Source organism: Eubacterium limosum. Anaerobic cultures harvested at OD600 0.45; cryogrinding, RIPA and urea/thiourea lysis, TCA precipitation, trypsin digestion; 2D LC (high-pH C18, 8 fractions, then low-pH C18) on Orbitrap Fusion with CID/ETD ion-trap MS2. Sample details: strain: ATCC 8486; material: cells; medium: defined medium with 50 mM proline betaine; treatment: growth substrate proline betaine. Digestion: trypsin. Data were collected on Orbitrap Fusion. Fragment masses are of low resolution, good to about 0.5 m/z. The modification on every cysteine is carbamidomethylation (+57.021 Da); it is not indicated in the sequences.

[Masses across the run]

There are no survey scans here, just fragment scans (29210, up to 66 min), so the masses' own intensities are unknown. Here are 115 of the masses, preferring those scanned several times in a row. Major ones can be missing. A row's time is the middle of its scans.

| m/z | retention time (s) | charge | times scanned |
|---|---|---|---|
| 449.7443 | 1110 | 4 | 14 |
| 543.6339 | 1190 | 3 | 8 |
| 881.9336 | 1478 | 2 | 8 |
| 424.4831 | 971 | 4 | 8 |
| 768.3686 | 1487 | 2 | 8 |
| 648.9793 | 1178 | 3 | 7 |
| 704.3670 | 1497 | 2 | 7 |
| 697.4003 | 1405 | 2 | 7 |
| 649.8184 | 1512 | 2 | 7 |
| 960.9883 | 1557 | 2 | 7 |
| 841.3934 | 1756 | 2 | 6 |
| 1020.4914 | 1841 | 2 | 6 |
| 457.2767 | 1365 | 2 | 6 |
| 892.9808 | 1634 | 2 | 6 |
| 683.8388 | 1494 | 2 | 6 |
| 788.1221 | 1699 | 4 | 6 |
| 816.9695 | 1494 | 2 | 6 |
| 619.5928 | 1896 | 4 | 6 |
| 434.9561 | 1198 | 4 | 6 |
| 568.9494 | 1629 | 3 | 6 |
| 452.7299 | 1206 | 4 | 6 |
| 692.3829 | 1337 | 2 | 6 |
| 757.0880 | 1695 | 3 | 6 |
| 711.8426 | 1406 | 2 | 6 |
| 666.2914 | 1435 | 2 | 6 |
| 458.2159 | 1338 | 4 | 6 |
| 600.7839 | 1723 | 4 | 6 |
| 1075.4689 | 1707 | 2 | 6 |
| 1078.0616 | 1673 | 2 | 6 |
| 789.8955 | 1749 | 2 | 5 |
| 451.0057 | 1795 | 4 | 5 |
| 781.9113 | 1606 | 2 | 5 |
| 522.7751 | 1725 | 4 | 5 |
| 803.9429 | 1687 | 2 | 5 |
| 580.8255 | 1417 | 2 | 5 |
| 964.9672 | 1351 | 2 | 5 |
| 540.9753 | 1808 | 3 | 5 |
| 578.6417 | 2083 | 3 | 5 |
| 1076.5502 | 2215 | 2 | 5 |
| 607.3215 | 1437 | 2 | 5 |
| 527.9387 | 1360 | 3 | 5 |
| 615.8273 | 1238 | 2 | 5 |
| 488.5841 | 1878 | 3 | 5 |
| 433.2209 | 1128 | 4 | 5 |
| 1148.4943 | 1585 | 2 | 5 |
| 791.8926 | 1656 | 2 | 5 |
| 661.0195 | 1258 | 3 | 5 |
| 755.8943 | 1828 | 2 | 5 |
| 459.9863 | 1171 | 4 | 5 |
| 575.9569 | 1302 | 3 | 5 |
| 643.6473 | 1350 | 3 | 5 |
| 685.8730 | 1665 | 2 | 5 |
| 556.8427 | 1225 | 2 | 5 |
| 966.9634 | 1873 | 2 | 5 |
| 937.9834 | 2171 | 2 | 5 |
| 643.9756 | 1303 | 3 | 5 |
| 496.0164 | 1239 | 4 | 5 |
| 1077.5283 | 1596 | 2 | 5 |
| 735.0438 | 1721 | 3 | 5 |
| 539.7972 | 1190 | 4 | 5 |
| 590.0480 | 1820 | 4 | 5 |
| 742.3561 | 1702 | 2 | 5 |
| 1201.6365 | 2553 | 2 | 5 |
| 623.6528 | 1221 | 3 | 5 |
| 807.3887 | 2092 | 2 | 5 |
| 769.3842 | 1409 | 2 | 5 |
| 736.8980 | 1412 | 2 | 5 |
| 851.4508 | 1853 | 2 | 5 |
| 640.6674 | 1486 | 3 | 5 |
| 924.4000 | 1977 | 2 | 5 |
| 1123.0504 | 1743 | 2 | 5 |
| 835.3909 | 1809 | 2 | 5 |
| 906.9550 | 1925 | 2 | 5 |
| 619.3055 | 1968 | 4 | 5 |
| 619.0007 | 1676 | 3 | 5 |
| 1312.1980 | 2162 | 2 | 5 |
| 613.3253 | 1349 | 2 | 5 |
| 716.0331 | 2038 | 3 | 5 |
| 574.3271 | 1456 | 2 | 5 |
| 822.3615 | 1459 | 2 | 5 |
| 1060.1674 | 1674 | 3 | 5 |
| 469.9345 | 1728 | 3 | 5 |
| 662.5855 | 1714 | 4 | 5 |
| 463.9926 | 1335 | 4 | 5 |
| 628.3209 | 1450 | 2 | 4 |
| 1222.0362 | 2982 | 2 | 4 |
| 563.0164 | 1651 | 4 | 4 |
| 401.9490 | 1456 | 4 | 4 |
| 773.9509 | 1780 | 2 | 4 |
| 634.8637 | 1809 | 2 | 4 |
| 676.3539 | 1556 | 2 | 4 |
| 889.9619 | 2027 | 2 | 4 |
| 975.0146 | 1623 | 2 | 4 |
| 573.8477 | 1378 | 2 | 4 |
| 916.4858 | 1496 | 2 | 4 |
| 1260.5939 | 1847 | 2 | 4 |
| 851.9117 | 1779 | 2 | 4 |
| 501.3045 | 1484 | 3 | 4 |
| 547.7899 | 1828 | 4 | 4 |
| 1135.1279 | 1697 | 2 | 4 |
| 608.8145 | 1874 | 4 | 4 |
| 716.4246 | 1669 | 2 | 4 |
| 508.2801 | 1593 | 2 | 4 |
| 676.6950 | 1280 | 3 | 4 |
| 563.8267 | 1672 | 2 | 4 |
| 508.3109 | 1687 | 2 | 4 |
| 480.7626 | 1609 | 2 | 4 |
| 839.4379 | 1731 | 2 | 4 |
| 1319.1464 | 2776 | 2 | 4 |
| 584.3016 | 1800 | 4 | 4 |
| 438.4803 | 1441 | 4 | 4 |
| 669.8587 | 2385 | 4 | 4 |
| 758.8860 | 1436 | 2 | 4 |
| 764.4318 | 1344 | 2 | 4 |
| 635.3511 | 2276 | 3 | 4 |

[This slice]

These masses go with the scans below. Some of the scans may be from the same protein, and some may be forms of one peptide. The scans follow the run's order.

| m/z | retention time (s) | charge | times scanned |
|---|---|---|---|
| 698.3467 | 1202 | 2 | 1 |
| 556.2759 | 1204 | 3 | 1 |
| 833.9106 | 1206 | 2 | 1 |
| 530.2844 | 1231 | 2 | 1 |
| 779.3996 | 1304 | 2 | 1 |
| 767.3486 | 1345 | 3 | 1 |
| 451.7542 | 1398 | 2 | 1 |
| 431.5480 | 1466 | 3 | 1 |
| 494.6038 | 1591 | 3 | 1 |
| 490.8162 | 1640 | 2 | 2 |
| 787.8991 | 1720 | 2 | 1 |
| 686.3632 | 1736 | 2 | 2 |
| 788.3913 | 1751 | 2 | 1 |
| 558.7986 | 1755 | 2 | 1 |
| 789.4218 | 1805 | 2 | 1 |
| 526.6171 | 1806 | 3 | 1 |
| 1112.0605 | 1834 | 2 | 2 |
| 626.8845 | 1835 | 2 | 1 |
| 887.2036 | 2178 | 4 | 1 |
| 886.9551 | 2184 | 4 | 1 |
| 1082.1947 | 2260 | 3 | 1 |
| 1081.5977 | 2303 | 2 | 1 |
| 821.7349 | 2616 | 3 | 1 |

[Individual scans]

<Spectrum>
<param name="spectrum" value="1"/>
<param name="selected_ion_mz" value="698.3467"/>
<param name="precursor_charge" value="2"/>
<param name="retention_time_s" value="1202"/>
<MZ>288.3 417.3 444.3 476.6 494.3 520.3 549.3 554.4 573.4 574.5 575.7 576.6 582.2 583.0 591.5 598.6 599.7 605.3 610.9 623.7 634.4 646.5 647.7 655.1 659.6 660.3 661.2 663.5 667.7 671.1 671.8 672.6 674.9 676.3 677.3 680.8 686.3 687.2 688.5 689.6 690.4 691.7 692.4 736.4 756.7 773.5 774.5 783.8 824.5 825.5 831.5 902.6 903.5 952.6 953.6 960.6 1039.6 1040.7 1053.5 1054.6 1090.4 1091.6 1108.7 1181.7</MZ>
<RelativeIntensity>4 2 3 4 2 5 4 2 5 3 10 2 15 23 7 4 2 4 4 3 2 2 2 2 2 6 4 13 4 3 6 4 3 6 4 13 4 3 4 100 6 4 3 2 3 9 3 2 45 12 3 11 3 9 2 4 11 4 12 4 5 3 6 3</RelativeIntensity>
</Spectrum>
Marked peaks:
m/z 288.3: y2 +IR
m/z 417.3: y3 +E
m/z 660.3: y5 +NE
m/z 773.5: y6 +I
m/z 902.6: y7 +E
m/z 1039.6: y8 +H
m/z 520.3: y8++
m/z 494.3: b4
m/z 736.4: b6 +EI
m/z 1108.7: b9 +NEE
m/z 575.7: y9-H2O++
m/z 605.3: b5-H2O
m/z 689.6: p-H2O++
m/z 774.5: y6 iso1
m/z 903.5: y7 iso1
m/z 1040.7: y8 iso1
What it could be:
1. EVQHEINEEIR (99%)
From: Translation initiation factor IF-3 (infC, A0A6N3H199)

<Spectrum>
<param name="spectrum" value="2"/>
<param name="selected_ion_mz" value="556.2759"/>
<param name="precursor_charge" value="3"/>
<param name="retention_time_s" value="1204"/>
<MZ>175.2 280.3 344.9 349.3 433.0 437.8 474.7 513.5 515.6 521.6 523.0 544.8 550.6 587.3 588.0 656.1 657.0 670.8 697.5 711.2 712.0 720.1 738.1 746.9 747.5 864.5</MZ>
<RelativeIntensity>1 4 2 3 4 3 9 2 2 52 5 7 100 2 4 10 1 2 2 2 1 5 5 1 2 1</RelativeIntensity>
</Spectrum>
Marked peaks:
m/z 175.2: y1 +R
m/z 280.3: y4++ +IRD
m/z 523.0: y8++
m/z 587.3: y9++ +E
m/z 656.1: y10++ +H
m/z 437.8: y10+++
m/z 720.1: y11++ +Q
m/z 513.5: y12+++ +V
m/z 474.7: y11-NH3+++ or y11-H2O+++
m/z 550.6: p-H2O+++
What it could be:
1. EVQHEINEEIRDR (99%)
From: Translation initiation factor IF-3 (infC, A0A6N3H199)

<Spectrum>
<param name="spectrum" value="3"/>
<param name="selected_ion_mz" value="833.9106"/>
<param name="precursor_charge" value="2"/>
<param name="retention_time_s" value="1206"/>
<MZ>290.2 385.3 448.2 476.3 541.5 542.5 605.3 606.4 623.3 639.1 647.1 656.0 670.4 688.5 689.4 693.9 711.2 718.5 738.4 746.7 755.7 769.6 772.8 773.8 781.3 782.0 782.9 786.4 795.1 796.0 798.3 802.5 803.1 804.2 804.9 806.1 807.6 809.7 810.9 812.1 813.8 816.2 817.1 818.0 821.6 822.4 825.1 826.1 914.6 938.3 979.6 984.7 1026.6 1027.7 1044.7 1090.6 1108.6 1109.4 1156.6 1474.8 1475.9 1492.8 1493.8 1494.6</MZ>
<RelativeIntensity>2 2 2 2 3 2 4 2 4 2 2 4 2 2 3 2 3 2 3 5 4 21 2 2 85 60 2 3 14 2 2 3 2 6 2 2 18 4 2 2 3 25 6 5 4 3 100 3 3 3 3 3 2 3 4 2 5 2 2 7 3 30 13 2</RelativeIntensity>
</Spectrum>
Compared with scan 1, this peptide measures about 271.13 Da heavier. The peaks in common include scan 1's b9. Moved by the same mass, divided by the ion's charge: that scan's y3 to 688.5 (y5 here), y6 to 1044.7 (y8 here), y8++ to 656.0 (y10++ here).
Marked peaks:
m/z 290.2: y2 +DR
m/z 688.5: y5 +EIR
m/z 1044.7: y8 +INE
m/z 656.0: y10++ +HE
m/z 769.6: y12++ +VQ
m/z 623.3: b5
m/z 979.6: b8 +INE
m/z 1108.6: b9 +E
m/z 1492.8: b12 +IRD
m/z 541.5: y4-H2O
m/z 670.4: y5-H2O
m/z 914.6: y7-NH3
m/z 1026.6: y8-H2O
m/z 1027.7: y8-NH3
m/z 1156.6: y9-NH3
m/z 476.3: b4-H2O
m/z 605.3: b5-H2O
m/z 718.5: b6-H2O
m/z 1090.6: b9-H2O
m/z 1474.8: b12-H2O
m/z 825.1: p-H2O++
m/z 1493.8: b12 iso1
What it could be:
1. EVQHEINEEIRDR (99%)
From: Translation initiation factor IF-3 (infC, A0A6N3H199)

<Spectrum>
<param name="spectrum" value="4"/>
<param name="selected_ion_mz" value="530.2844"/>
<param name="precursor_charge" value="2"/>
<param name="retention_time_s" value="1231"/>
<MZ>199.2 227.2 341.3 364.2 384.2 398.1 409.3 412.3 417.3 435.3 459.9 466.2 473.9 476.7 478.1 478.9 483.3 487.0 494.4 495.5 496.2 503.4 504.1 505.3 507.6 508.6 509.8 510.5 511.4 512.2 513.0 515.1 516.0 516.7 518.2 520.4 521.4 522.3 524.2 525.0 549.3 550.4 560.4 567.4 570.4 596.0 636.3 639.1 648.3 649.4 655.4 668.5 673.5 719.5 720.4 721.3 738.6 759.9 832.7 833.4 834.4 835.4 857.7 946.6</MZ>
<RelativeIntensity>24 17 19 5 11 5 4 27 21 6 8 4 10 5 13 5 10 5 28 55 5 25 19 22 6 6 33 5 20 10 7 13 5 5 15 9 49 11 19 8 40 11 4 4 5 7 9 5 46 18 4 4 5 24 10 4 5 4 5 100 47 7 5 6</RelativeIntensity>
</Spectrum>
Marked peaks:
m/z 364.2: y3 +CGK
m/z 435.3: y4 +A
m/z 549.3: y5 +N
m/z 648.3: y6 +V
m/z 719.5: y7 +A
m/z 833.4: y8 +N
m/z 946.6: y9 +L
m/z 473.9: y9++
m/z 227.2: b2 +LL
m/z 341.3: b3 +N
m/z 412.3: b4 +A
m/z 511.4: b5 +V
m/z 494.4: b5-NH3
m/z 199.2: a2
m/z 384.2: a4
m/z 668.5: a7
m/z 417.3: y8++ or y4-H2O
m/z 521.4: p-H2O++
m/z 550.4: y5 iso1
m/z 649.4: y6 iso1
m/z 720.4: y7 iso1
m/z 834.4: y8 iso1
What it could be:
1. LLNAVNACGK (99%)
From: Bifunctional NAD(P)H-hydrate repair enzyme (nnrD, A0AAC9QYA6)

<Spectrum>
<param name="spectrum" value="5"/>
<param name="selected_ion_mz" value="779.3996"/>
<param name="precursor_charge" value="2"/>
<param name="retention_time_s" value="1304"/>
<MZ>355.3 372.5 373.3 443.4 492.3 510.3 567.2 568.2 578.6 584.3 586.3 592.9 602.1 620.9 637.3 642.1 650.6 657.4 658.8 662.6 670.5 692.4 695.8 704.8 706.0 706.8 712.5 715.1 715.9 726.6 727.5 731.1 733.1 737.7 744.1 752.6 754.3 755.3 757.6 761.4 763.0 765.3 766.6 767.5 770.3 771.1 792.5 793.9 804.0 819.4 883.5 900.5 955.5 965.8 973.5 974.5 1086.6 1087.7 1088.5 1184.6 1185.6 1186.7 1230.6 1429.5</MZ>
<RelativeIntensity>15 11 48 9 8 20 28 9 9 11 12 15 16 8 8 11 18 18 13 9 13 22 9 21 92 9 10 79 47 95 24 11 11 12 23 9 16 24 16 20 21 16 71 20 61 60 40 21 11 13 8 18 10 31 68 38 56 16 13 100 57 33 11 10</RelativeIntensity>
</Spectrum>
Marked peaks:
m/z 373.3: y3 +PEK
m/z 510.3: y4 +H
m/z 657.4: y5 +F
m/z 973.5: y8 +GMQ
m/z 1086.6: y9 +I
m/z 1185.6: y10 +V
m/z 650.6: y11++ +N
m/z 715.1: y12++ +E
m/z 584.3: b5
m/z 900.5: b8 +GMQ
m/z 1184.6: b10 +FH
m/z 492.3: y4-H2O
m/z 955.5: y8-H2O
m/z 567.2: b5-NH3
m/z 755.3: b7-NH3
m/z 883.5: b8-NH3
m/z 355.3: b3-NH3 or y3-H2O
m/z 706.0: b12++ or y12-H2O++
m/z 770.3: p-H2O++
m/z 568.2: b5-NH3 iso1
m/z 974.5: y8 iso1
m/z 1087.7: y9 iso1
m/z 1186.7: y10 iso1
What it could be:
1. KENVIGMQFHPEK as its M+1 isotope (99%)
From: Imidazole glycerol phosphate synthase subunit HisH (hisH, A0AAC9QS64)

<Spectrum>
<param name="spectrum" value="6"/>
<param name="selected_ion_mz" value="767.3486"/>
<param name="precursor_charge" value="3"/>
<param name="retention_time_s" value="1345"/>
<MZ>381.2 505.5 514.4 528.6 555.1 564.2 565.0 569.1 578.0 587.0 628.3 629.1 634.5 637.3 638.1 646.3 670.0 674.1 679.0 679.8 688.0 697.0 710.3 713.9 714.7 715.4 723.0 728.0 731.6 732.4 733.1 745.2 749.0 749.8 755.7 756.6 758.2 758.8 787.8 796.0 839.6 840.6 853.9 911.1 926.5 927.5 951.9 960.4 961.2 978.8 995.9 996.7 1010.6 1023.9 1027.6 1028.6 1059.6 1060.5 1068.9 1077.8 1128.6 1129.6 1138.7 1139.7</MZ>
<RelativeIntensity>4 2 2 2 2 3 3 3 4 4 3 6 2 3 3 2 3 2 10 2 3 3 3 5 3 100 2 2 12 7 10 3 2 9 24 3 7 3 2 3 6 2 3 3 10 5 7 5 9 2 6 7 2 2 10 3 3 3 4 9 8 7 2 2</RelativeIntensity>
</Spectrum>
Marked peaks:
m/z 381.2: y3 +AYK
m/z 710.3: y6 +DDV
m/z 839.6: y7 +E
m/z 926.5: y8 +S
m/z 1027.6: y9 +T
m/z 1128.6: y10 +T
m/z 587.0: b12++
m/z 688.0: b14++ +TT
m/z 731.6: b15++ +S
m/z 911.1: b18++ +EDD
m/z 1077.8: b21++ +VAY
m/z 679.0: b14-H2O++
m/z 840.6: y7 iso1
m/z 927.5: y8 iso1
m/z 1028.6: y9 iso1
m/z 1129.6: y10 iso1
What it could be:
1. VHGGATAVDNSYTTSEDDVAYK (99%)
From: DeoR family transcriptional regulator (B2M23_13035, A0A1H0UKB4)

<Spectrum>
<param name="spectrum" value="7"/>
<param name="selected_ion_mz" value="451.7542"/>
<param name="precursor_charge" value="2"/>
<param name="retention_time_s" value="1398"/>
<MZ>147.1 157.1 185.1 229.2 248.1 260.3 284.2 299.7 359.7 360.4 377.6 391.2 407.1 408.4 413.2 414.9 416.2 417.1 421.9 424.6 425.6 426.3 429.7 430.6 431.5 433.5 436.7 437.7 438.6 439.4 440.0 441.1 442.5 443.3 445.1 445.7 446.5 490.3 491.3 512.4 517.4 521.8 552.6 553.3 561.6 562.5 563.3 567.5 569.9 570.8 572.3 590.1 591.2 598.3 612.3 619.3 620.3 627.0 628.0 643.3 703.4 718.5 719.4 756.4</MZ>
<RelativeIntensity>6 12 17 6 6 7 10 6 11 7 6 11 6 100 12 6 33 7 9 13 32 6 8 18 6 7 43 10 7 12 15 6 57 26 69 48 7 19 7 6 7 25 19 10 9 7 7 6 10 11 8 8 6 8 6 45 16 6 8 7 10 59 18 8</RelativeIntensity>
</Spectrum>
Marked peaks:
m/z 147.1: y1 +K
m/z 260.3: y2 +I
m/z 391.2: y3 +M
m/z 490.3: y4 +V
m/z 619.3: y5 +E
m/z 718.5: y6 +V
m/z 359.7: y6++
m/z 408.4: y7++ +P
m/z 185.1: b2 +SP
m/z 284.2: b3 +V
m/z 413.2: b4 +E
m/z 512.4: b5 +V
m/z 643.3: b6 +M
m/z 756.4: b7 +I
m/z 157.1: a2
m/z 442.5: p-H2O++
m/z 491.3: y4 iso1
m/z 620.3: y5 iso1
m/z 719.4: y6 iso1
What it could be:
1. SPVEVMIK (99%)
From: Bifunctional NAD(P)H-hydrate repair enzyme (nnrD, A0AAC9QYA6)

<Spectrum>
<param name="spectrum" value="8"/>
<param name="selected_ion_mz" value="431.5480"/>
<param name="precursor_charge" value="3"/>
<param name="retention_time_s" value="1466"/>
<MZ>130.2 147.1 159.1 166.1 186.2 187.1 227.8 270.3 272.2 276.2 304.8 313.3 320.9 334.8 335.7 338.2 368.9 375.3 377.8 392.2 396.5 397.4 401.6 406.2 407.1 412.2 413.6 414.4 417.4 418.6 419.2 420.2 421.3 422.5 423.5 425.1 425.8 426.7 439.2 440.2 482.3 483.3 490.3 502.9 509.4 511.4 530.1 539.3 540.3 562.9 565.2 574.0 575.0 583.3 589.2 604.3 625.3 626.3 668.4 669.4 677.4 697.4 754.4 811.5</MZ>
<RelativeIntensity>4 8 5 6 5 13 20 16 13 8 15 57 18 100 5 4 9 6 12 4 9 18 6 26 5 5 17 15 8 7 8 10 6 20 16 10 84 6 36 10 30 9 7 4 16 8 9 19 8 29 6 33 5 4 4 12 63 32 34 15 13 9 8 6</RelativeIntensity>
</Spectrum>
Marked peaks:
m/z 147.1: y1 +K
m/z 276.2: y2 +E
m/z 439.2: y3 +Y
m/z 625.3: y4 +W
m/z 313.3: y4++
m/z 754.4: y5 +E
m/z 377.8: y5++
m/z 811.5: y6 +G
m/z 406.2: y6++
m/z 511.4: y8++ +PL
m/z 589.2: y9++ +R
m/z 272.2: b2 +DR
m/z 482.3: b4 +PL
m/z 539.3: b5 +G
m/z 270.3: b5++
m/z 668.4: b6 +E
m/z 334.8: b6++
m/z 509.4: b8++ +WY
m/z 574.0: b9++ +E
m/z 425.8: p-H2O+++
m/z 159.1: imm. W
m/z 440.2: y3 iso1
m/z 483.3: b4 iso1
m/z 540.3: b5 iso1
m/z 626.3: y4 iso1
m/z 669.4: b6 iso1
What it could be:
1. DRPLGEWYEK (99%)
From: Bifunctional NAD(P)H-hydrate repair enzyme (nnrD, A0AAC9QYA6)

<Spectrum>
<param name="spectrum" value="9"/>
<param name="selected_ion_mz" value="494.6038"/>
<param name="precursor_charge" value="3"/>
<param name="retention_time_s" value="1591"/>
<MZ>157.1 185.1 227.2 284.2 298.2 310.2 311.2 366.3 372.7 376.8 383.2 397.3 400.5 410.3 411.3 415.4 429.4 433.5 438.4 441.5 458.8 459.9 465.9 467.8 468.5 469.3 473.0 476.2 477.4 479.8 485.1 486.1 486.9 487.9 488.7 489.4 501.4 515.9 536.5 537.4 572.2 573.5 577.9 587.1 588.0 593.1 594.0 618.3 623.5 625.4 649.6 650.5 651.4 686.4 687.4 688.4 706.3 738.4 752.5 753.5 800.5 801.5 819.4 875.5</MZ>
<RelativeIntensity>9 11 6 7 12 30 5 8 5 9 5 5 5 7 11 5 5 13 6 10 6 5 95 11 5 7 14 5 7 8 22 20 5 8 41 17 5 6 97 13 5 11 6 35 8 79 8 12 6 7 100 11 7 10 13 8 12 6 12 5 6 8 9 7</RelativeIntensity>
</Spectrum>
Marked peaks:
m/z 310.2: y2 +YK
m/z 625.4: y5 +EGE
m/z 738.4: y6 +I
m/z 875.5: y7 +H
m/z 438.4: y7++
m/z 487.9: y8++ +V
m/z 536.5: y9++ +P
m/z 593.1: y10++ +L
m/z 649.6: y11++ +I
m/z 433.5: y11+++
m/z 465.9: y12+++ +P
m/z 185.1: b2 +SP
m/z 298.2: b3 +I
m/z 411.3: b4 +L
m/z 372.7: b7++ +PVH
m/z 587.1: b11++
m/z 157.1: a2
m/z 488.7: p-H2O+++
What it could be:
1. SPILPVHIEGEYK (99%)
From: 1-acyl-sn-glycerol-3-phosphate acyltransferase (B2M23_19170, A0AAC9W550)

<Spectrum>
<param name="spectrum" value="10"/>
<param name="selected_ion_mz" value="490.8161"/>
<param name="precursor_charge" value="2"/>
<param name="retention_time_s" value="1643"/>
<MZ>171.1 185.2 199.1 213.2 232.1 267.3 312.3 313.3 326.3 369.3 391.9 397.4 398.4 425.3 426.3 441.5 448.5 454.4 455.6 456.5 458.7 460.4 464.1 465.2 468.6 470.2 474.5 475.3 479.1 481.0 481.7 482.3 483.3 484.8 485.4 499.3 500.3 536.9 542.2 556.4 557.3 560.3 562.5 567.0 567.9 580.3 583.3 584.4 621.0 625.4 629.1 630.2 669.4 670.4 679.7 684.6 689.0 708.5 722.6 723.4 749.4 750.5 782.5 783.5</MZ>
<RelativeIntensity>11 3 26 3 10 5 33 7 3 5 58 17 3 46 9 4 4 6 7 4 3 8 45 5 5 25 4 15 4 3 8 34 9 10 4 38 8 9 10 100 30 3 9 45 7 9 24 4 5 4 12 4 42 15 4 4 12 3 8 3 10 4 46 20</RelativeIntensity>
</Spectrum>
Marked peaks:
m/z 232.1: y2 +GR
m/z 499.3: y5 +PGI
m/z 556.4: y6 +G
m/z 669.4: y7 +I
m/z 782.5: y8 +L
m/z 391.9: y8++
m/z 199.1: b2 +VV
m/z 312.3: b3 +L
m/z 425.3: b4 +I
m/z 749.4: b8
m/z 171.1: a2
m/z 397.4: a4
m/z 454.4: a5
m/z 481.7: p-H2O++
m/z 426.3: b4 iso1
m/z 500.3: y5 iso1
m/z 557.3: y6 iso1
m/z 670.4: y7 iso1
m/z 750.5: b8 iso1
m/z 783.5: y8 iso1
What it could be:
1. VVLIGPGIGR (99%)
From: Bifunctional NAD(P)H-hydrate repair enzyme (nnrD, A0AAC9QYA6)

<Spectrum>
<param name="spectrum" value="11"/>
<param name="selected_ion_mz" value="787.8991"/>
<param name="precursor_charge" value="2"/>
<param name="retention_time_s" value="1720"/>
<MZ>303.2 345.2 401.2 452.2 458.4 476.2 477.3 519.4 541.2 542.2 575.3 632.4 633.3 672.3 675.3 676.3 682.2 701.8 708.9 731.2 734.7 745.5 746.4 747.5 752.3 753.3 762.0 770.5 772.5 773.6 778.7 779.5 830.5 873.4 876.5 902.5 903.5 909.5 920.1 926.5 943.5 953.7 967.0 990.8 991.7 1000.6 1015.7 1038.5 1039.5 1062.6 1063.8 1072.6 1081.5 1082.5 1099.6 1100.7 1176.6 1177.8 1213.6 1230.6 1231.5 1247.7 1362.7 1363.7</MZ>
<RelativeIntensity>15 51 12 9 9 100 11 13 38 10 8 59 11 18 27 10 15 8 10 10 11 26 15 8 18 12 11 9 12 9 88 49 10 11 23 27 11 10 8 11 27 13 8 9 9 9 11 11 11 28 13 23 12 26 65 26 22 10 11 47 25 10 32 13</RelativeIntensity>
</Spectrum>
Marked peaks:
m/z 345.2: y3 +PTK
m/z 476.2: y4 +M
m/z 575.3: y5 +V
m/z 632.4: y6 +G
m/z 745.5: y7 +L
m/z 876.5: y8 +M
m/z 1062.6: y10 +GE
m/z 1176.6: y11 +N
m/z 1247.7: y12 +A
m/z 1362.7: y13 +D
m/z 830.5: b8
m/z 943.5: b9 +L
m/z 1000.6: b10 +G
m/z 1099.6: b11 +V
m/z 1230.6: b12 +M
m/z 926.5: b9-NH3
m/z 1081.5: b11-H2O
m/z 1082.5: b11-NH3
m/z 1213.6: b12-NH3
m/z 778.7: p-H2O++
m/z 477.3: y4 iso1
m/z 633.3: y6 iso1
m/z 746.4: y7 iso1
m/z 1063.8: y10 iso1
m/z 1100.7: b11 iso1
m/z 1177.8: y11 iso1
m/z 1231.5: b12 iso1
m/z 1363.7: y13 iso1
What it could be:
1. VIDANGEMLGVMPTK (99%)
From: Translation initiation factor IF-3 (infC, A0A6N3H199)

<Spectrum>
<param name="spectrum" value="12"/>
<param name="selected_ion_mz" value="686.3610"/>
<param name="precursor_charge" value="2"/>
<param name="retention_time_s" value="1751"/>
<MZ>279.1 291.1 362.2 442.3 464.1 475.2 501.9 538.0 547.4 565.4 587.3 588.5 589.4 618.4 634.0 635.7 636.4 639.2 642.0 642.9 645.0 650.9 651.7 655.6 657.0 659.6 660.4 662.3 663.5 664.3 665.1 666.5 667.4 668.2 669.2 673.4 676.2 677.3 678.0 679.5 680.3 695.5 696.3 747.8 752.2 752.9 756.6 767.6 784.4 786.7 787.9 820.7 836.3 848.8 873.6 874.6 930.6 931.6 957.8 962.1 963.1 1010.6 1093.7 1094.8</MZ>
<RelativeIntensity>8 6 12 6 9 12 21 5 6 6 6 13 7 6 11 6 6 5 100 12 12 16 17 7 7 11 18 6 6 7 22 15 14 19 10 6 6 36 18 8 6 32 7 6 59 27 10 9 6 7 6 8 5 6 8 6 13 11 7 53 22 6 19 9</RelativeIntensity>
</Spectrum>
Marked peaks:
m/z 291.1: y3 +GSK
m/z 362.2: y4 +A
m/z 475.2: y5 +I
m/z 588.5: y6 +I
m/z 873.6: y9 +SVV
m/z 930.6: y10 +G
m/z 1093.7: y11 +Y
m/z 547.4: y11++
m/z 279.1: b2 +YD
m/z 442.3: b3 +Y
m/z 784.4: b7
m/z 1010.6: b9 +II
m/z 677.3: p-H2O++
m/z 1094.8: y11 iso1
What it could be:
1. YDYGSVVIIAGSK (99%)
From: Bifunctional NAD(P)H-hydrate repair enzyme (nnrD, A0AAC9QYA6)

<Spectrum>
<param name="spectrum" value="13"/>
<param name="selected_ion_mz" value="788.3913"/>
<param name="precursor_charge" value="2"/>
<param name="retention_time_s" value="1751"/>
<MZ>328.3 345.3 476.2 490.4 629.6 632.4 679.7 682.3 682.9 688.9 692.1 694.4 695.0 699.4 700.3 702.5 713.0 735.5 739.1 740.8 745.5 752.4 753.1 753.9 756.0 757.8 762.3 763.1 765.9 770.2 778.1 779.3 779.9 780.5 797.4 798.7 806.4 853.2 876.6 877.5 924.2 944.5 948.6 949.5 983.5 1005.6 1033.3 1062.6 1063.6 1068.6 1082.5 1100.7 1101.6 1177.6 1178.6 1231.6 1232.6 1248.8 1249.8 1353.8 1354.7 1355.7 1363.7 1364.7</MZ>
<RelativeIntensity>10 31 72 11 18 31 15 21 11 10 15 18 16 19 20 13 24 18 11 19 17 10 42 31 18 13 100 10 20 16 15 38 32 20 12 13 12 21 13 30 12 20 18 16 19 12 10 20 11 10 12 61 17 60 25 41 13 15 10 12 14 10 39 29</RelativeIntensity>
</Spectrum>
Relative to scan 11, the neutral mass is about 0.98 Da heavier. The peaks in common include scan 11's y3, y4, y6, y7, y8 and y10.
Marked peaks:
m/z 345.3: y3 +PTK
m/z 476.2: y4 +M
m/z 632.4: y6 +GV
m/z 745.5: y7 +L
m/z 876.6: y8 +M
m/z 1005.6: y9 +E
m/z 1062.6: y10 +G
m/z 1177.6: y11 +N[Deamidated]
m/z 1248.8: y12 +A
m/z 1363.7: y13 +D
m/z 739.1: y14++ +I
m/z 328.3: b3 +VID
m/z 700.3: b7
m/z 944.5: b9 +ML
m/z 1100.7: b11 +GV
m/z 1231.6: b12 +M
m/z 983.5: b10-H2O
m/z 1082.5: b11-H2O
m/z 682.3: b7-H2O or y13++
m/z 779.3: p-H2O++
m/z 1063.6: y10 iso1
m/z 1101.6: b11 iso1
m/z 1178.6: y11 iso1
m/z 1232.6: b12 iso1
m/z 1249.8: y12 iso1
m/z 1364.7: y13 iso1
What it could be:
1. VIDAN[Deamidated]GEMLGVMPTK (98%)
From: Translation initiation factor IF-3 (infC, A0A6N3H199)

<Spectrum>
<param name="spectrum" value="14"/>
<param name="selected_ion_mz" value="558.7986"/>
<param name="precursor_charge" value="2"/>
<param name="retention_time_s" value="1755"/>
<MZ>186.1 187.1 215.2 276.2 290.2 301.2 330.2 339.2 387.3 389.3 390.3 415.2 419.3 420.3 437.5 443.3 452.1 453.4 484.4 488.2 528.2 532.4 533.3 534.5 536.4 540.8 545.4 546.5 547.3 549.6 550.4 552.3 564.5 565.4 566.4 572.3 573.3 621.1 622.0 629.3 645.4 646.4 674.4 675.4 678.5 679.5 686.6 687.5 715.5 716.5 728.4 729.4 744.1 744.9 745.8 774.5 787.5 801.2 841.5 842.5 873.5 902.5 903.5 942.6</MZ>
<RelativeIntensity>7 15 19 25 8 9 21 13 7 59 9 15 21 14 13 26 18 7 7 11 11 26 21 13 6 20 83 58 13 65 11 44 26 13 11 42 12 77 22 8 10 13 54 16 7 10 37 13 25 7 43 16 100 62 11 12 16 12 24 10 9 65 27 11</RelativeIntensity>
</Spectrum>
Marked peaks:
m/z 276.2: y2 +TR
m/z 389.3: y3 +I
m/z 488.2: y4 +V
m/z 545.4: y5 +G
m/z 674.4: y6 +E
m/z 787.5: y7 +L
m/z 902.5: y8 +D
m/z 215.2: b2 +DV
m/z 330.2: b3 +D
m/z 443.3: b4 +L
m/z 572.3: b5 +E
m/z 629.3: b6 +G
m/z 728.4: b7 +V
m/z 841.5: b8 +I
m/z 942.6: b9 +T
m/z 187.1: a2
m/z 415.2: a4
m/z 549.6: p-H2O++
m/z 390.3: y3 iso1
m/z 573.3: b5 iso1
m/z 675.4: y6 iso1
m/z 729.4: b7 iso1
m/z 842.5: b8 iso1
m/z 903.5: y8 iso1
What it could be:
1. DVDLEGVITR (99%)
From: Imidazole glycerol phosphate synthase subunit HisH (hisH, A0AAC9QS64)

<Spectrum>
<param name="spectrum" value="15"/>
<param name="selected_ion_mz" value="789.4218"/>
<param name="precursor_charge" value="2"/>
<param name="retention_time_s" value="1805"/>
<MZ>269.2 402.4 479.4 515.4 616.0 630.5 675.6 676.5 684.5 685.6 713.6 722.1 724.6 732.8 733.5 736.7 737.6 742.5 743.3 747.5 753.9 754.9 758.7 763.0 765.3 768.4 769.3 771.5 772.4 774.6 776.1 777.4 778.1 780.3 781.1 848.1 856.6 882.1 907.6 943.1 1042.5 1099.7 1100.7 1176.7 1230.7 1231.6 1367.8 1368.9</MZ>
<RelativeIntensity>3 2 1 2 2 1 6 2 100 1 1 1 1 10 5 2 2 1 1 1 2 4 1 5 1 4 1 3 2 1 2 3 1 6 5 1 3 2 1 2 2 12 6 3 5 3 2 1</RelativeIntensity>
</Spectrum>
Marked peaks:
m/z 402.4: y3 +INR
m/z 515.4: y4 +I
m/z 856.6: y7 +NNL
m/z 1042.5: y8 +W
m/z 1099.7: y9 +G
m/z 1230.7: y10 +M
m/z 684.5: y11++ +H
m/z 732.8: y12++ +P
m/z 1176.7: b10
m/z 1100.7: y9 iso1
m/z 1231.6: y10 iso1
What it could be:
1. IPHMGWNNLIINR (99%)
From: Imidazole glycerol phosphate synthase subunit HisH (hisH, A0AAC9QS64)

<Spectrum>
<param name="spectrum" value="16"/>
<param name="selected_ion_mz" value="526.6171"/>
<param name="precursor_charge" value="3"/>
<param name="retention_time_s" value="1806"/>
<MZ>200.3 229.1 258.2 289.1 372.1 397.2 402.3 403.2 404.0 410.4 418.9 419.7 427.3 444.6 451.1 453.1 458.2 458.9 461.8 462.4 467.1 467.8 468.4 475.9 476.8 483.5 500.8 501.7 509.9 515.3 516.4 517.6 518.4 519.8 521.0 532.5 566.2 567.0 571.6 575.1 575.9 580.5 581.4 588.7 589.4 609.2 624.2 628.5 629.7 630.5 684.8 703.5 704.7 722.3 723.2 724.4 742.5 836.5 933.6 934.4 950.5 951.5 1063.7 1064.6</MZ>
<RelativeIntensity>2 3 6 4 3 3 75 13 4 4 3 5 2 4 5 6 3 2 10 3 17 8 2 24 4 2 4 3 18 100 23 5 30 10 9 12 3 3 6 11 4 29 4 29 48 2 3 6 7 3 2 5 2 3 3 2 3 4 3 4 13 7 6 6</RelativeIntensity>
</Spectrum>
Marked peaks:
m/z 289.1: y2 +NR
m/z 402.3: y3 +I
m/z 515.3: y4 +I
m/z 628.5: y5 +L
m/z 742.5: y6 +N
m/z 722.3: b6
m/z 836.5: b7 +N
m/z 418.9: b7++
m/z 950.5: b8 +N
m/z 475.9: b8++
m/z 1063.7: b9 +L
m/z 532.5: b9++
m/z 588.7: b10++ +I
m/z 518.4: b5-H2O
m/z 521.0: p-H2O+++
m/z 403.2: y3 iso1
m/z 516.4: y4 iso1
m/z 951.5: b8 iso1
What it could be:
1. IPHMGWNNLIINR (99%)
From: Imidazole glycerol phosphate synthase subunit HisH (hisH, A0AAC9QS64)

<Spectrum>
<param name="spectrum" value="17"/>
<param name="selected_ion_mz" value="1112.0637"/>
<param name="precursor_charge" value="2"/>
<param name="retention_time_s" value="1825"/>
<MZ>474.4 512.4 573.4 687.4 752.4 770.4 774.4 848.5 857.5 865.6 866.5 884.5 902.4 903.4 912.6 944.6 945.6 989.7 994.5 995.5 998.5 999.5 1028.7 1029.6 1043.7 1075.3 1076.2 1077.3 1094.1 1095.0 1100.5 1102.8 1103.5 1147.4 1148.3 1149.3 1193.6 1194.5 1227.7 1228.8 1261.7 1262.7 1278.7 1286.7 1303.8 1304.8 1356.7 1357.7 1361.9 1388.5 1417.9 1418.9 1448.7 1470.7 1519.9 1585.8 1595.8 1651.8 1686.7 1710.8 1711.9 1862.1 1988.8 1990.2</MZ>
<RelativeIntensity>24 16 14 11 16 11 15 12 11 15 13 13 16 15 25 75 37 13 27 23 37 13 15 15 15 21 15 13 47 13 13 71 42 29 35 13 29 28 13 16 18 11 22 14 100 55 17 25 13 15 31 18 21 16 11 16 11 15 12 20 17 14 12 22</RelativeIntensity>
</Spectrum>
Marked peaks: -
What it could be: no reliable match

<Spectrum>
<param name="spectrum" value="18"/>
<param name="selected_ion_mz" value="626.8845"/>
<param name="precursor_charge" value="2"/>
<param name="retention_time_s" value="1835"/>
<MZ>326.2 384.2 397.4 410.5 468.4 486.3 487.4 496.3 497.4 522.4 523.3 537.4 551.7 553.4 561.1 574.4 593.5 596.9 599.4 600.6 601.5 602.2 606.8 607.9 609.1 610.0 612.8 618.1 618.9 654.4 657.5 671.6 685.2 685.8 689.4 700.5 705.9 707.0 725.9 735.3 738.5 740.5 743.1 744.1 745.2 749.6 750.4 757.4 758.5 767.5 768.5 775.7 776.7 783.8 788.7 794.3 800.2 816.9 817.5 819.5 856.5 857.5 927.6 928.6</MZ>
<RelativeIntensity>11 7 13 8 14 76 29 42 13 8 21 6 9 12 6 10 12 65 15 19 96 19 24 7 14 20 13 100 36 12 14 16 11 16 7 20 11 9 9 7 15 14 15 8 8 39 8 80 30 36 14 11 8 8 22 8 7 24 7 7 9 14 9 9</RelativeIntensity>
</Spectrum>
Marked peaks:
m/z 486.3: y4
m/z 599.4: y5 +I
m/z 700.5: y6 +T
m/z 757.4: y7 +G
m/z 856.5: y8 +V
m/z 927.6: y9 +A
m/z 326.2: b3 +VLL
m/z 397.4: b4 +A
m/z 496.3: b5 +V
m/z 553.4: b6 +G
m/z 654.4: b7 +T
m/z 767.5: b8 +I
m/z 749.6: b8-H2O
m/z 468.4: a5
m/z 618.1: p-H2O++
m/z 487.4: y4 iso1
m/z 497.4: b5 iso1
m/z 750.4: b8-H2O iso1
m/z 758.5: y7 iso1
m/z 768.5: b8 iso1
What it could be:
1. VLLAVGTIPVDR (99%)
From: 1-acyl-sn-glycerol-3-phosphate acyltransferase (B2M23_19170, A0AAC9W550)

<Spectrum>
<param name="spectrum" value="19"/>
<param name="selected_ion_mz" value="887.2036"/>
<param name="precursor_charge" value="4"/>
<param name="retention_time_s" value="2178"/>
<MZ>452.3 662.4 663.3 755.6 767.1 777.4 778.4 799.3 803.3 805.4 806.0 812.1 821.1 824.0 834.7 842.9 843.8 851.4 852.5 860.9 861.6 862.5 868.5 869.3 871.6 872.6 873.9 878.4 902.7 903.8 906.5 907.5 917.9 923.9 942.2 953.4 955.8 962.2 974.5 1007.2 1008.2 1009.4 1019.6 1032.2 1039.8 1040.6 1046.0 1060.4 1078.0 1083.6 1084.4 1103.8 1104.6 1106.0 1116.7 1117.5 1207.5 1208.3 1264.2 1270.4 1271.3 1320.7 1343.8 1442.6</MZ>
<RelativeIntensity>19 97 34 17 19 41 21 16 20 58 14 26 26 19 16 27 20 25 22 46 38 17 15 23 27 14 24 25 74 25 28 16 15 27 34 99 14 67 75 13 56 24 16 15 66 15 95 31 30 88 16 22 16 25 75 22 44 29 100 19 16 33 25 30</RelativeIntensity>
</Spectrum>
Marked peaks:
m/z 452.3: y4
m/z 662.4: y6 +PI
m/z 777.4: y7 +D
m/z 906.5: y8 +E
m/z 1019.6: y9 +L
m/z 902.7: y16++
m/z 953.4: y17++ +T
m/z 1060.4: y19++ +TL
m/z 1103.8: y20++ +S
m/z 1270.4: y23++ +GEF
m/z 1343.8: y24++ +F
m/z 942.2: y25+++ +H
m/z 974.5: y26+++ +P
m/z 1008.2: y27+++ +T
m/z 1083.6: y29+++ +IL
m/z 1116.7: y30+++ +V
m/z 821.1: b15++
m/z 871.6: b16++ +T
m/z 1007.2: b19++ +GVD
m/z 1207.5: b22++ +RED
m/z 805.4: b22+++
m/z 842.9: b23+++ +I
m/z 1320.7: b24++ +L
m/z 1442.6: b26++ +ED
m/z 962.2: b26+++
m/z 1032.2: b28+++ +PI
m/z 767.1: y13++ or b21+++
m/z 663.3: y6 iso1
m/z 778.4: y7 iso1
m/z 907.5: y8 iso1
What it could be:
1. TPVILTPHFGEFSTLTGVDREDILEDPIGYGR as its M+1 isotope (99%)
From: Bifunctional NAD(P)H-hydrate repair enzyme (nnrD, A0AAC9QYA6)

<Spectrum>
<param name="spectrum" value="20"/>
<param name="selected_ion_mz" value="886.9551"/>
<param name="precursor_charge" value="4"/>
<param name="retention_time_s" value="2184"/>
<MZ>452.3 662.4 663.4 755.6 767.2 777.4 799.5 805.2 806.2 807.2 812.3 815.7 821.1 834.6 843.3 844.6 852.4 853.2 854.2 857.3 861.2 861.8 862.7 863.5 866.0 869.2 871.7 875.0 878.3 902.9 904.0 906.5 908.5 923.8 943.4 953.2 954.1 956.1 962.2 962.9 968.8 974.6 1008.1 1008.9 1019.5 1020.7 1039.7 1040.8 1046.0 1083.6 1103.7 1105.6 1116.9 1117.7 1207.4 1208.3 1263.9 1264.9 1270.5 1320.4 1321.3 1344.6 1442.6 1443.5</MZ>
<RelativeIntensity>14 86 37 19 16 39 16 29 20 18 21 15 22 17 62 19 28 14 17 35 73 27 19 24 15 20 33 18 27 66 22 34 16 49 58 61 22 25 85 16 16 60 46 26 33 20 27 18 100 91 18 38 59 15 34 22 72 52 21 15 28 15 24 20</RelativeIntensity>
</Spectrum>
Marked peaks:
m/z 452.3: y4
m/z 662.4: y6 +PI
m/z 777.4: y7 +D
m/z 906.5: y8 +E
m/z 1019.5: y9 +L
m/z 902.9: y16++
m/z 953.2: y17++ +T
m/z 1103.7: y20++ +STL
m/z 1270.5: y23++ +GEF
m/z 974.6: y26+++ +PHF
m/z 1008.1: y27+++ +T
m/z 1046.0: y28+++ +L
m/z 1083.6: y29+++ +I
m/z 821.1: b15++
m/z 871.7: b16++ +T
m/z 1207.4: b22++
m/z 805.2: b22+++
m/z 1263.9: b23++ +I
m/z 1320.4: b24++ +L
m/z 923.8: b25+++ +E
m/z 1442.6: b26++ +D
m/z 962.2: b26+++
m/z 1105.6: b30+++
m/z 767.2: y13++ or b21+++
m/z 663.4: y6 iso1
What it could be:
1. TPVILTPHFGEFSTLTGVDREDILEDPIGYGR (99%)
From: Bifunctional NAD(P)H-hydrate repair enzyme (nnrD, A0AAC9QYA6)

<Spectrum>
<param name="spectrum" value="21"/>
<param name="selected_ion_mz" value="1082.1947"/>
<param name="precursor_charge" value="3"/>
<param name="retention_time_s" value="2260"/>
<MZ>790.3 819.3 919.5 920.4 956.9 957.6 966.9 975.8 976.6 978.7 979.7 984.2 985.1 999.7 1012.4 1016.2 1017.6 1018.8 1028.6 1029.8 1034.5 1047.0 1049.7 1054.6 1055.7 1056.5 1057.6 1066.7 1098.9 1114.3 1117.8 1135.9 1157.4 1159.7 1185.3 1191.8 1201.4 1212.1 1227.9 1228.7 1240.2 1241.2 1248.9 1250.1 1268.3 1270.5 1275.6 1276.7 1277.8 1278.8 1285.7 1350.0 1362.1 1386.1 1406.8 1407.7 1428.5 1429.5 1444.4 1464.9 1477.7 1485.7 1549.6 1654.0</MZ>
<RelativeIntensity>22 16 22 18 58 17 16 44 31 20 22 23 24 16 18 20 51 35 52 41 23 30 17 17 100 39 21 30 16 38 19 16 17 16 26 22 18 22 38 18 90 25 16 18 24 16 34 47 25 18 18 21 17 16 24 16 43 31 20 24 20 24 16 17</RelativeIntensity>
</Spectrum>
Marked peaks: -
What it could be: unknown

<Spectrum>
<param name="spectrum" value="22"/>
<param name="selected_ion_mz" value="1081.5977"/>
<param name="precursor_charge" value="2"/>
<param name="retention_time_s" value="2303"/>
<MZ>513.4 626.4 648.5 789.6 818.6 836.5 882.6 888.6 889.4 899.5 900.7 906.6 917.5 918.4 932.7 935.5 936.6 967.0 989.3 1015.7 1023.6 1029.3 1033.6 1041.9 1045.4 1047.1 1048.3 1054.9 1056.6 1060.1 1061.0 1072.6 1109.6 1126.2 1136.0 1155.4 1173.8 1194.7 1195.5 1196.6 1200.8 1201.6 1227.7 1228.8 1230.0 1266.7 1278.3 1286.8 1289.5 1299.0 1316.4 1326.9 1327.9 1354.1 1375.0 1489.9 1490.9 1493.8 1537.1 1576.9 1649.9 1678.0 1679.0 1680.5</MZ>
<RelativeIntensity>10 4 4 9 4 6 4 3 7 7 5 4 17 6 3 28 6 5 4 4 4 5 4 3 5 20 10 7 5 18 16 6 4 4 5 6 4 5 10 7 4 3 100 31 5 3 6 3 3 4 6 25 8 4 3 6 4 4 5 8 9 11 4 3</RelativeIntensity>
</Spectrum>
Marked peaks:
m/z 513.4: y5
m/z 626.4: y6 +L
m/z 789.6: y7 +Y
m/z 888.6: y8 +V
m/z 1227.7: y11 +PLE
m/z 1326.9: y12 +V
m/z 1489.9: y13 +Y
m/z 1576.9: y14 +S
m/z 1678.0: y15 +T
m/z 836.5: b9
m/z 935.5: b10 +V
m/z 1649.9: b16
m/z 917.5: b10-H2O
m/z 918.4: b10-H2O iso1
m/z 936.6: b10 iso1
m/z 1228.8: y11 iso1
m/z 1327.9: y12 iso1
m/z 1490.9: y13 iso1
m/z 1679.0: y15 iso1
What it could be:
1. SGAGLVTSYVPLEVYLPVAAR (90%)
From: Bifunctional NAD(P)H-hydrate repair enzyme (nnrD, A0AAC9QYA6)

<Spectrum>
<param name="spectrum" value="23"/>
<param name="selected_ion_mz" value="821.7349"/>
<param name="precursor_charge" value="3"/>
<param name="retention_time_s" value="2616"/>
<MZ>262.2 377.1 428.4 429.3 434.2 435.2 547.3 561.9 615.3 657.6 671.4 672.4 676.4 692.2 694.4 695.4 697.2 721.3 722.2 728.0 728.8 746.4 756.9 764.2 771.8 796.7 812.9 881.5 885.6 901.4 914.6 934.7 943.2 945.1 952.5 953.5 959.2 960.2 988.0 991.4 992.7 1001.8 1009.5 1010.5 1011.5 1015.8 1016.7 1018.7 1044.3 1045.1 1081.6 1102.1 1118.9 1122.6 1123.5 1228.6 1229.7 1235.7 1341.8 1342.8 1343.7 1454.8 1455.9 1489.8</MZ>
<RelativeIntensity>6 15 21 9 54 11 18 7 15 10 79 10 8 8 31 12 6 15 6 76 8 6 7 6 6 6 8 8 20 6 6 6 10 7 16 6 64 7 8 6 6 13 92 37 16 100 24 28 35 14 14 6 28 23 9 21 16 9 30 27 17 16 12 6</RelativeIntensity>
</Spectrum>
Marked peaks: -
What it could be: not identified

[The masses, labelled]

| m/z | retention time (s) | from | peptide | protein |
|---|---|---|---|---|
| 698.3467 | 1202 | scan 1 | EVQHEINEEIR | infC |
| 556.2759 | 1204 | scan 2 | EVQHEINEEIRDR | infC |
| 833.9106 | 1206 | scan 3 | EVQHEINEEIRDR | infC |
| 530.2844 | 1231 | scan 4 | LLNAVNACGK | nnrD |
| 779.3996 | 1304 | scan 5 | KENVIGMQFHPEK as its M+1 isotope | hisH |
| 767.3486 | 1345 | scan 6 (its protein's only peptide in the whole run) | VHGGATAVDNSYTTSEDDVAYK | DeoR family transcriptional regulator (A0A1H0UKB4) (rests on one peptide) |
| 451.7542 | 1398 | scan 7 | SPVEVMIK | nnrD |
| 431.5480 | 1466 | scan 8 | DRPLGEWYEK | nnrD |
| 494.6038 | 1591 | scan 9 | SPILPVHIEGEYK | 1-acyl-sn-glycerol-3-phosphate acyltransferase (A0AAC9W550) |
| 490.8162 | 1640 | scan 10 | VVLIGPGIGR | nnrD |
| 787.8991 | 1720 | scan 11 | VIDANGEMLGVMPTK | infC |
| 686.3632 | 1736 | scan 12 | YDYGSVVIIAGSK | nnrD |
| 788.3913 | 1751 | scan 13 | VIDAN[Deamidated]GEMLGVMPTK | infC |
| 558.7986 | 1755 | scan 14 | DVDLEGVITR | hisH |
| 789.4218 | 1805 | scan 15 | IPHMGWNNLIINR | hisH |
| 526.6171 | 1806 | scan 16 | IPHMGWNNLIINR | hisH |
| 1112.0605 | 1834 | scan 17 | unlabelled | - |
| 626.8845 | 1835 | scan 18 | VLLAVGTIPVDR | 1-acyl-sn-glycerol-3-phosphate acyltransferase (A0AAC9W550) |
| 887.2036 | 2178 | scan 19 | TPVILTPHFGEFSTLTGVDREDILEDPIGYGR as its M+1 isotope | nnrD |
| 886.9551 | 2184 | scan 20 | TPVILTPHFGEFSTLTGVDREDILEDPIGYGR | nnrD |
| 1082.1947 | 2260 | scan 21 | unlabelled | - |
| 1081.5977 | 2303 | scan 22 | SGAGLVTSYVPLEVYLPVAAR | nnrD |
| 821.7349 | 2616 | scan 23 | unlabelled | - |

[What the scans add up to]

- Scans 1, 2, 3, 11 and 13: 3 peptides of Translation initiation factor IF-3 (infC, A0A6N3H199). These scans cover residues 26-38 and 42-56 of its 195 residues.
- Scans 4, 7, 8, 10, 12, 19, 20 and 22: 7 peptides of Bifunctional NAD(P)H-hydrate repair enzyme (nnrD, A0AAC9QYA6). These scans cover residues 137-156, 243-255, 271-299, 317-326 and 367-398 of its 498 residues.
- Scans 5, 14, 15 and 16: 3 peptides of Imidazole glycerol phosphate synthase subunit HisH (hisH, A0AAC9QS64). These scans cover residues 21-30, 115-127 and 173-185 of its 202 residues.
- Scans 9 and 18: 2 peptides of 1-acyl-sn-glycerol-3-phosphate acyltransferase (B2M23_19170, A0AAC9W550). These scans cover residues 74-85 and 136-148 of its 191 residues.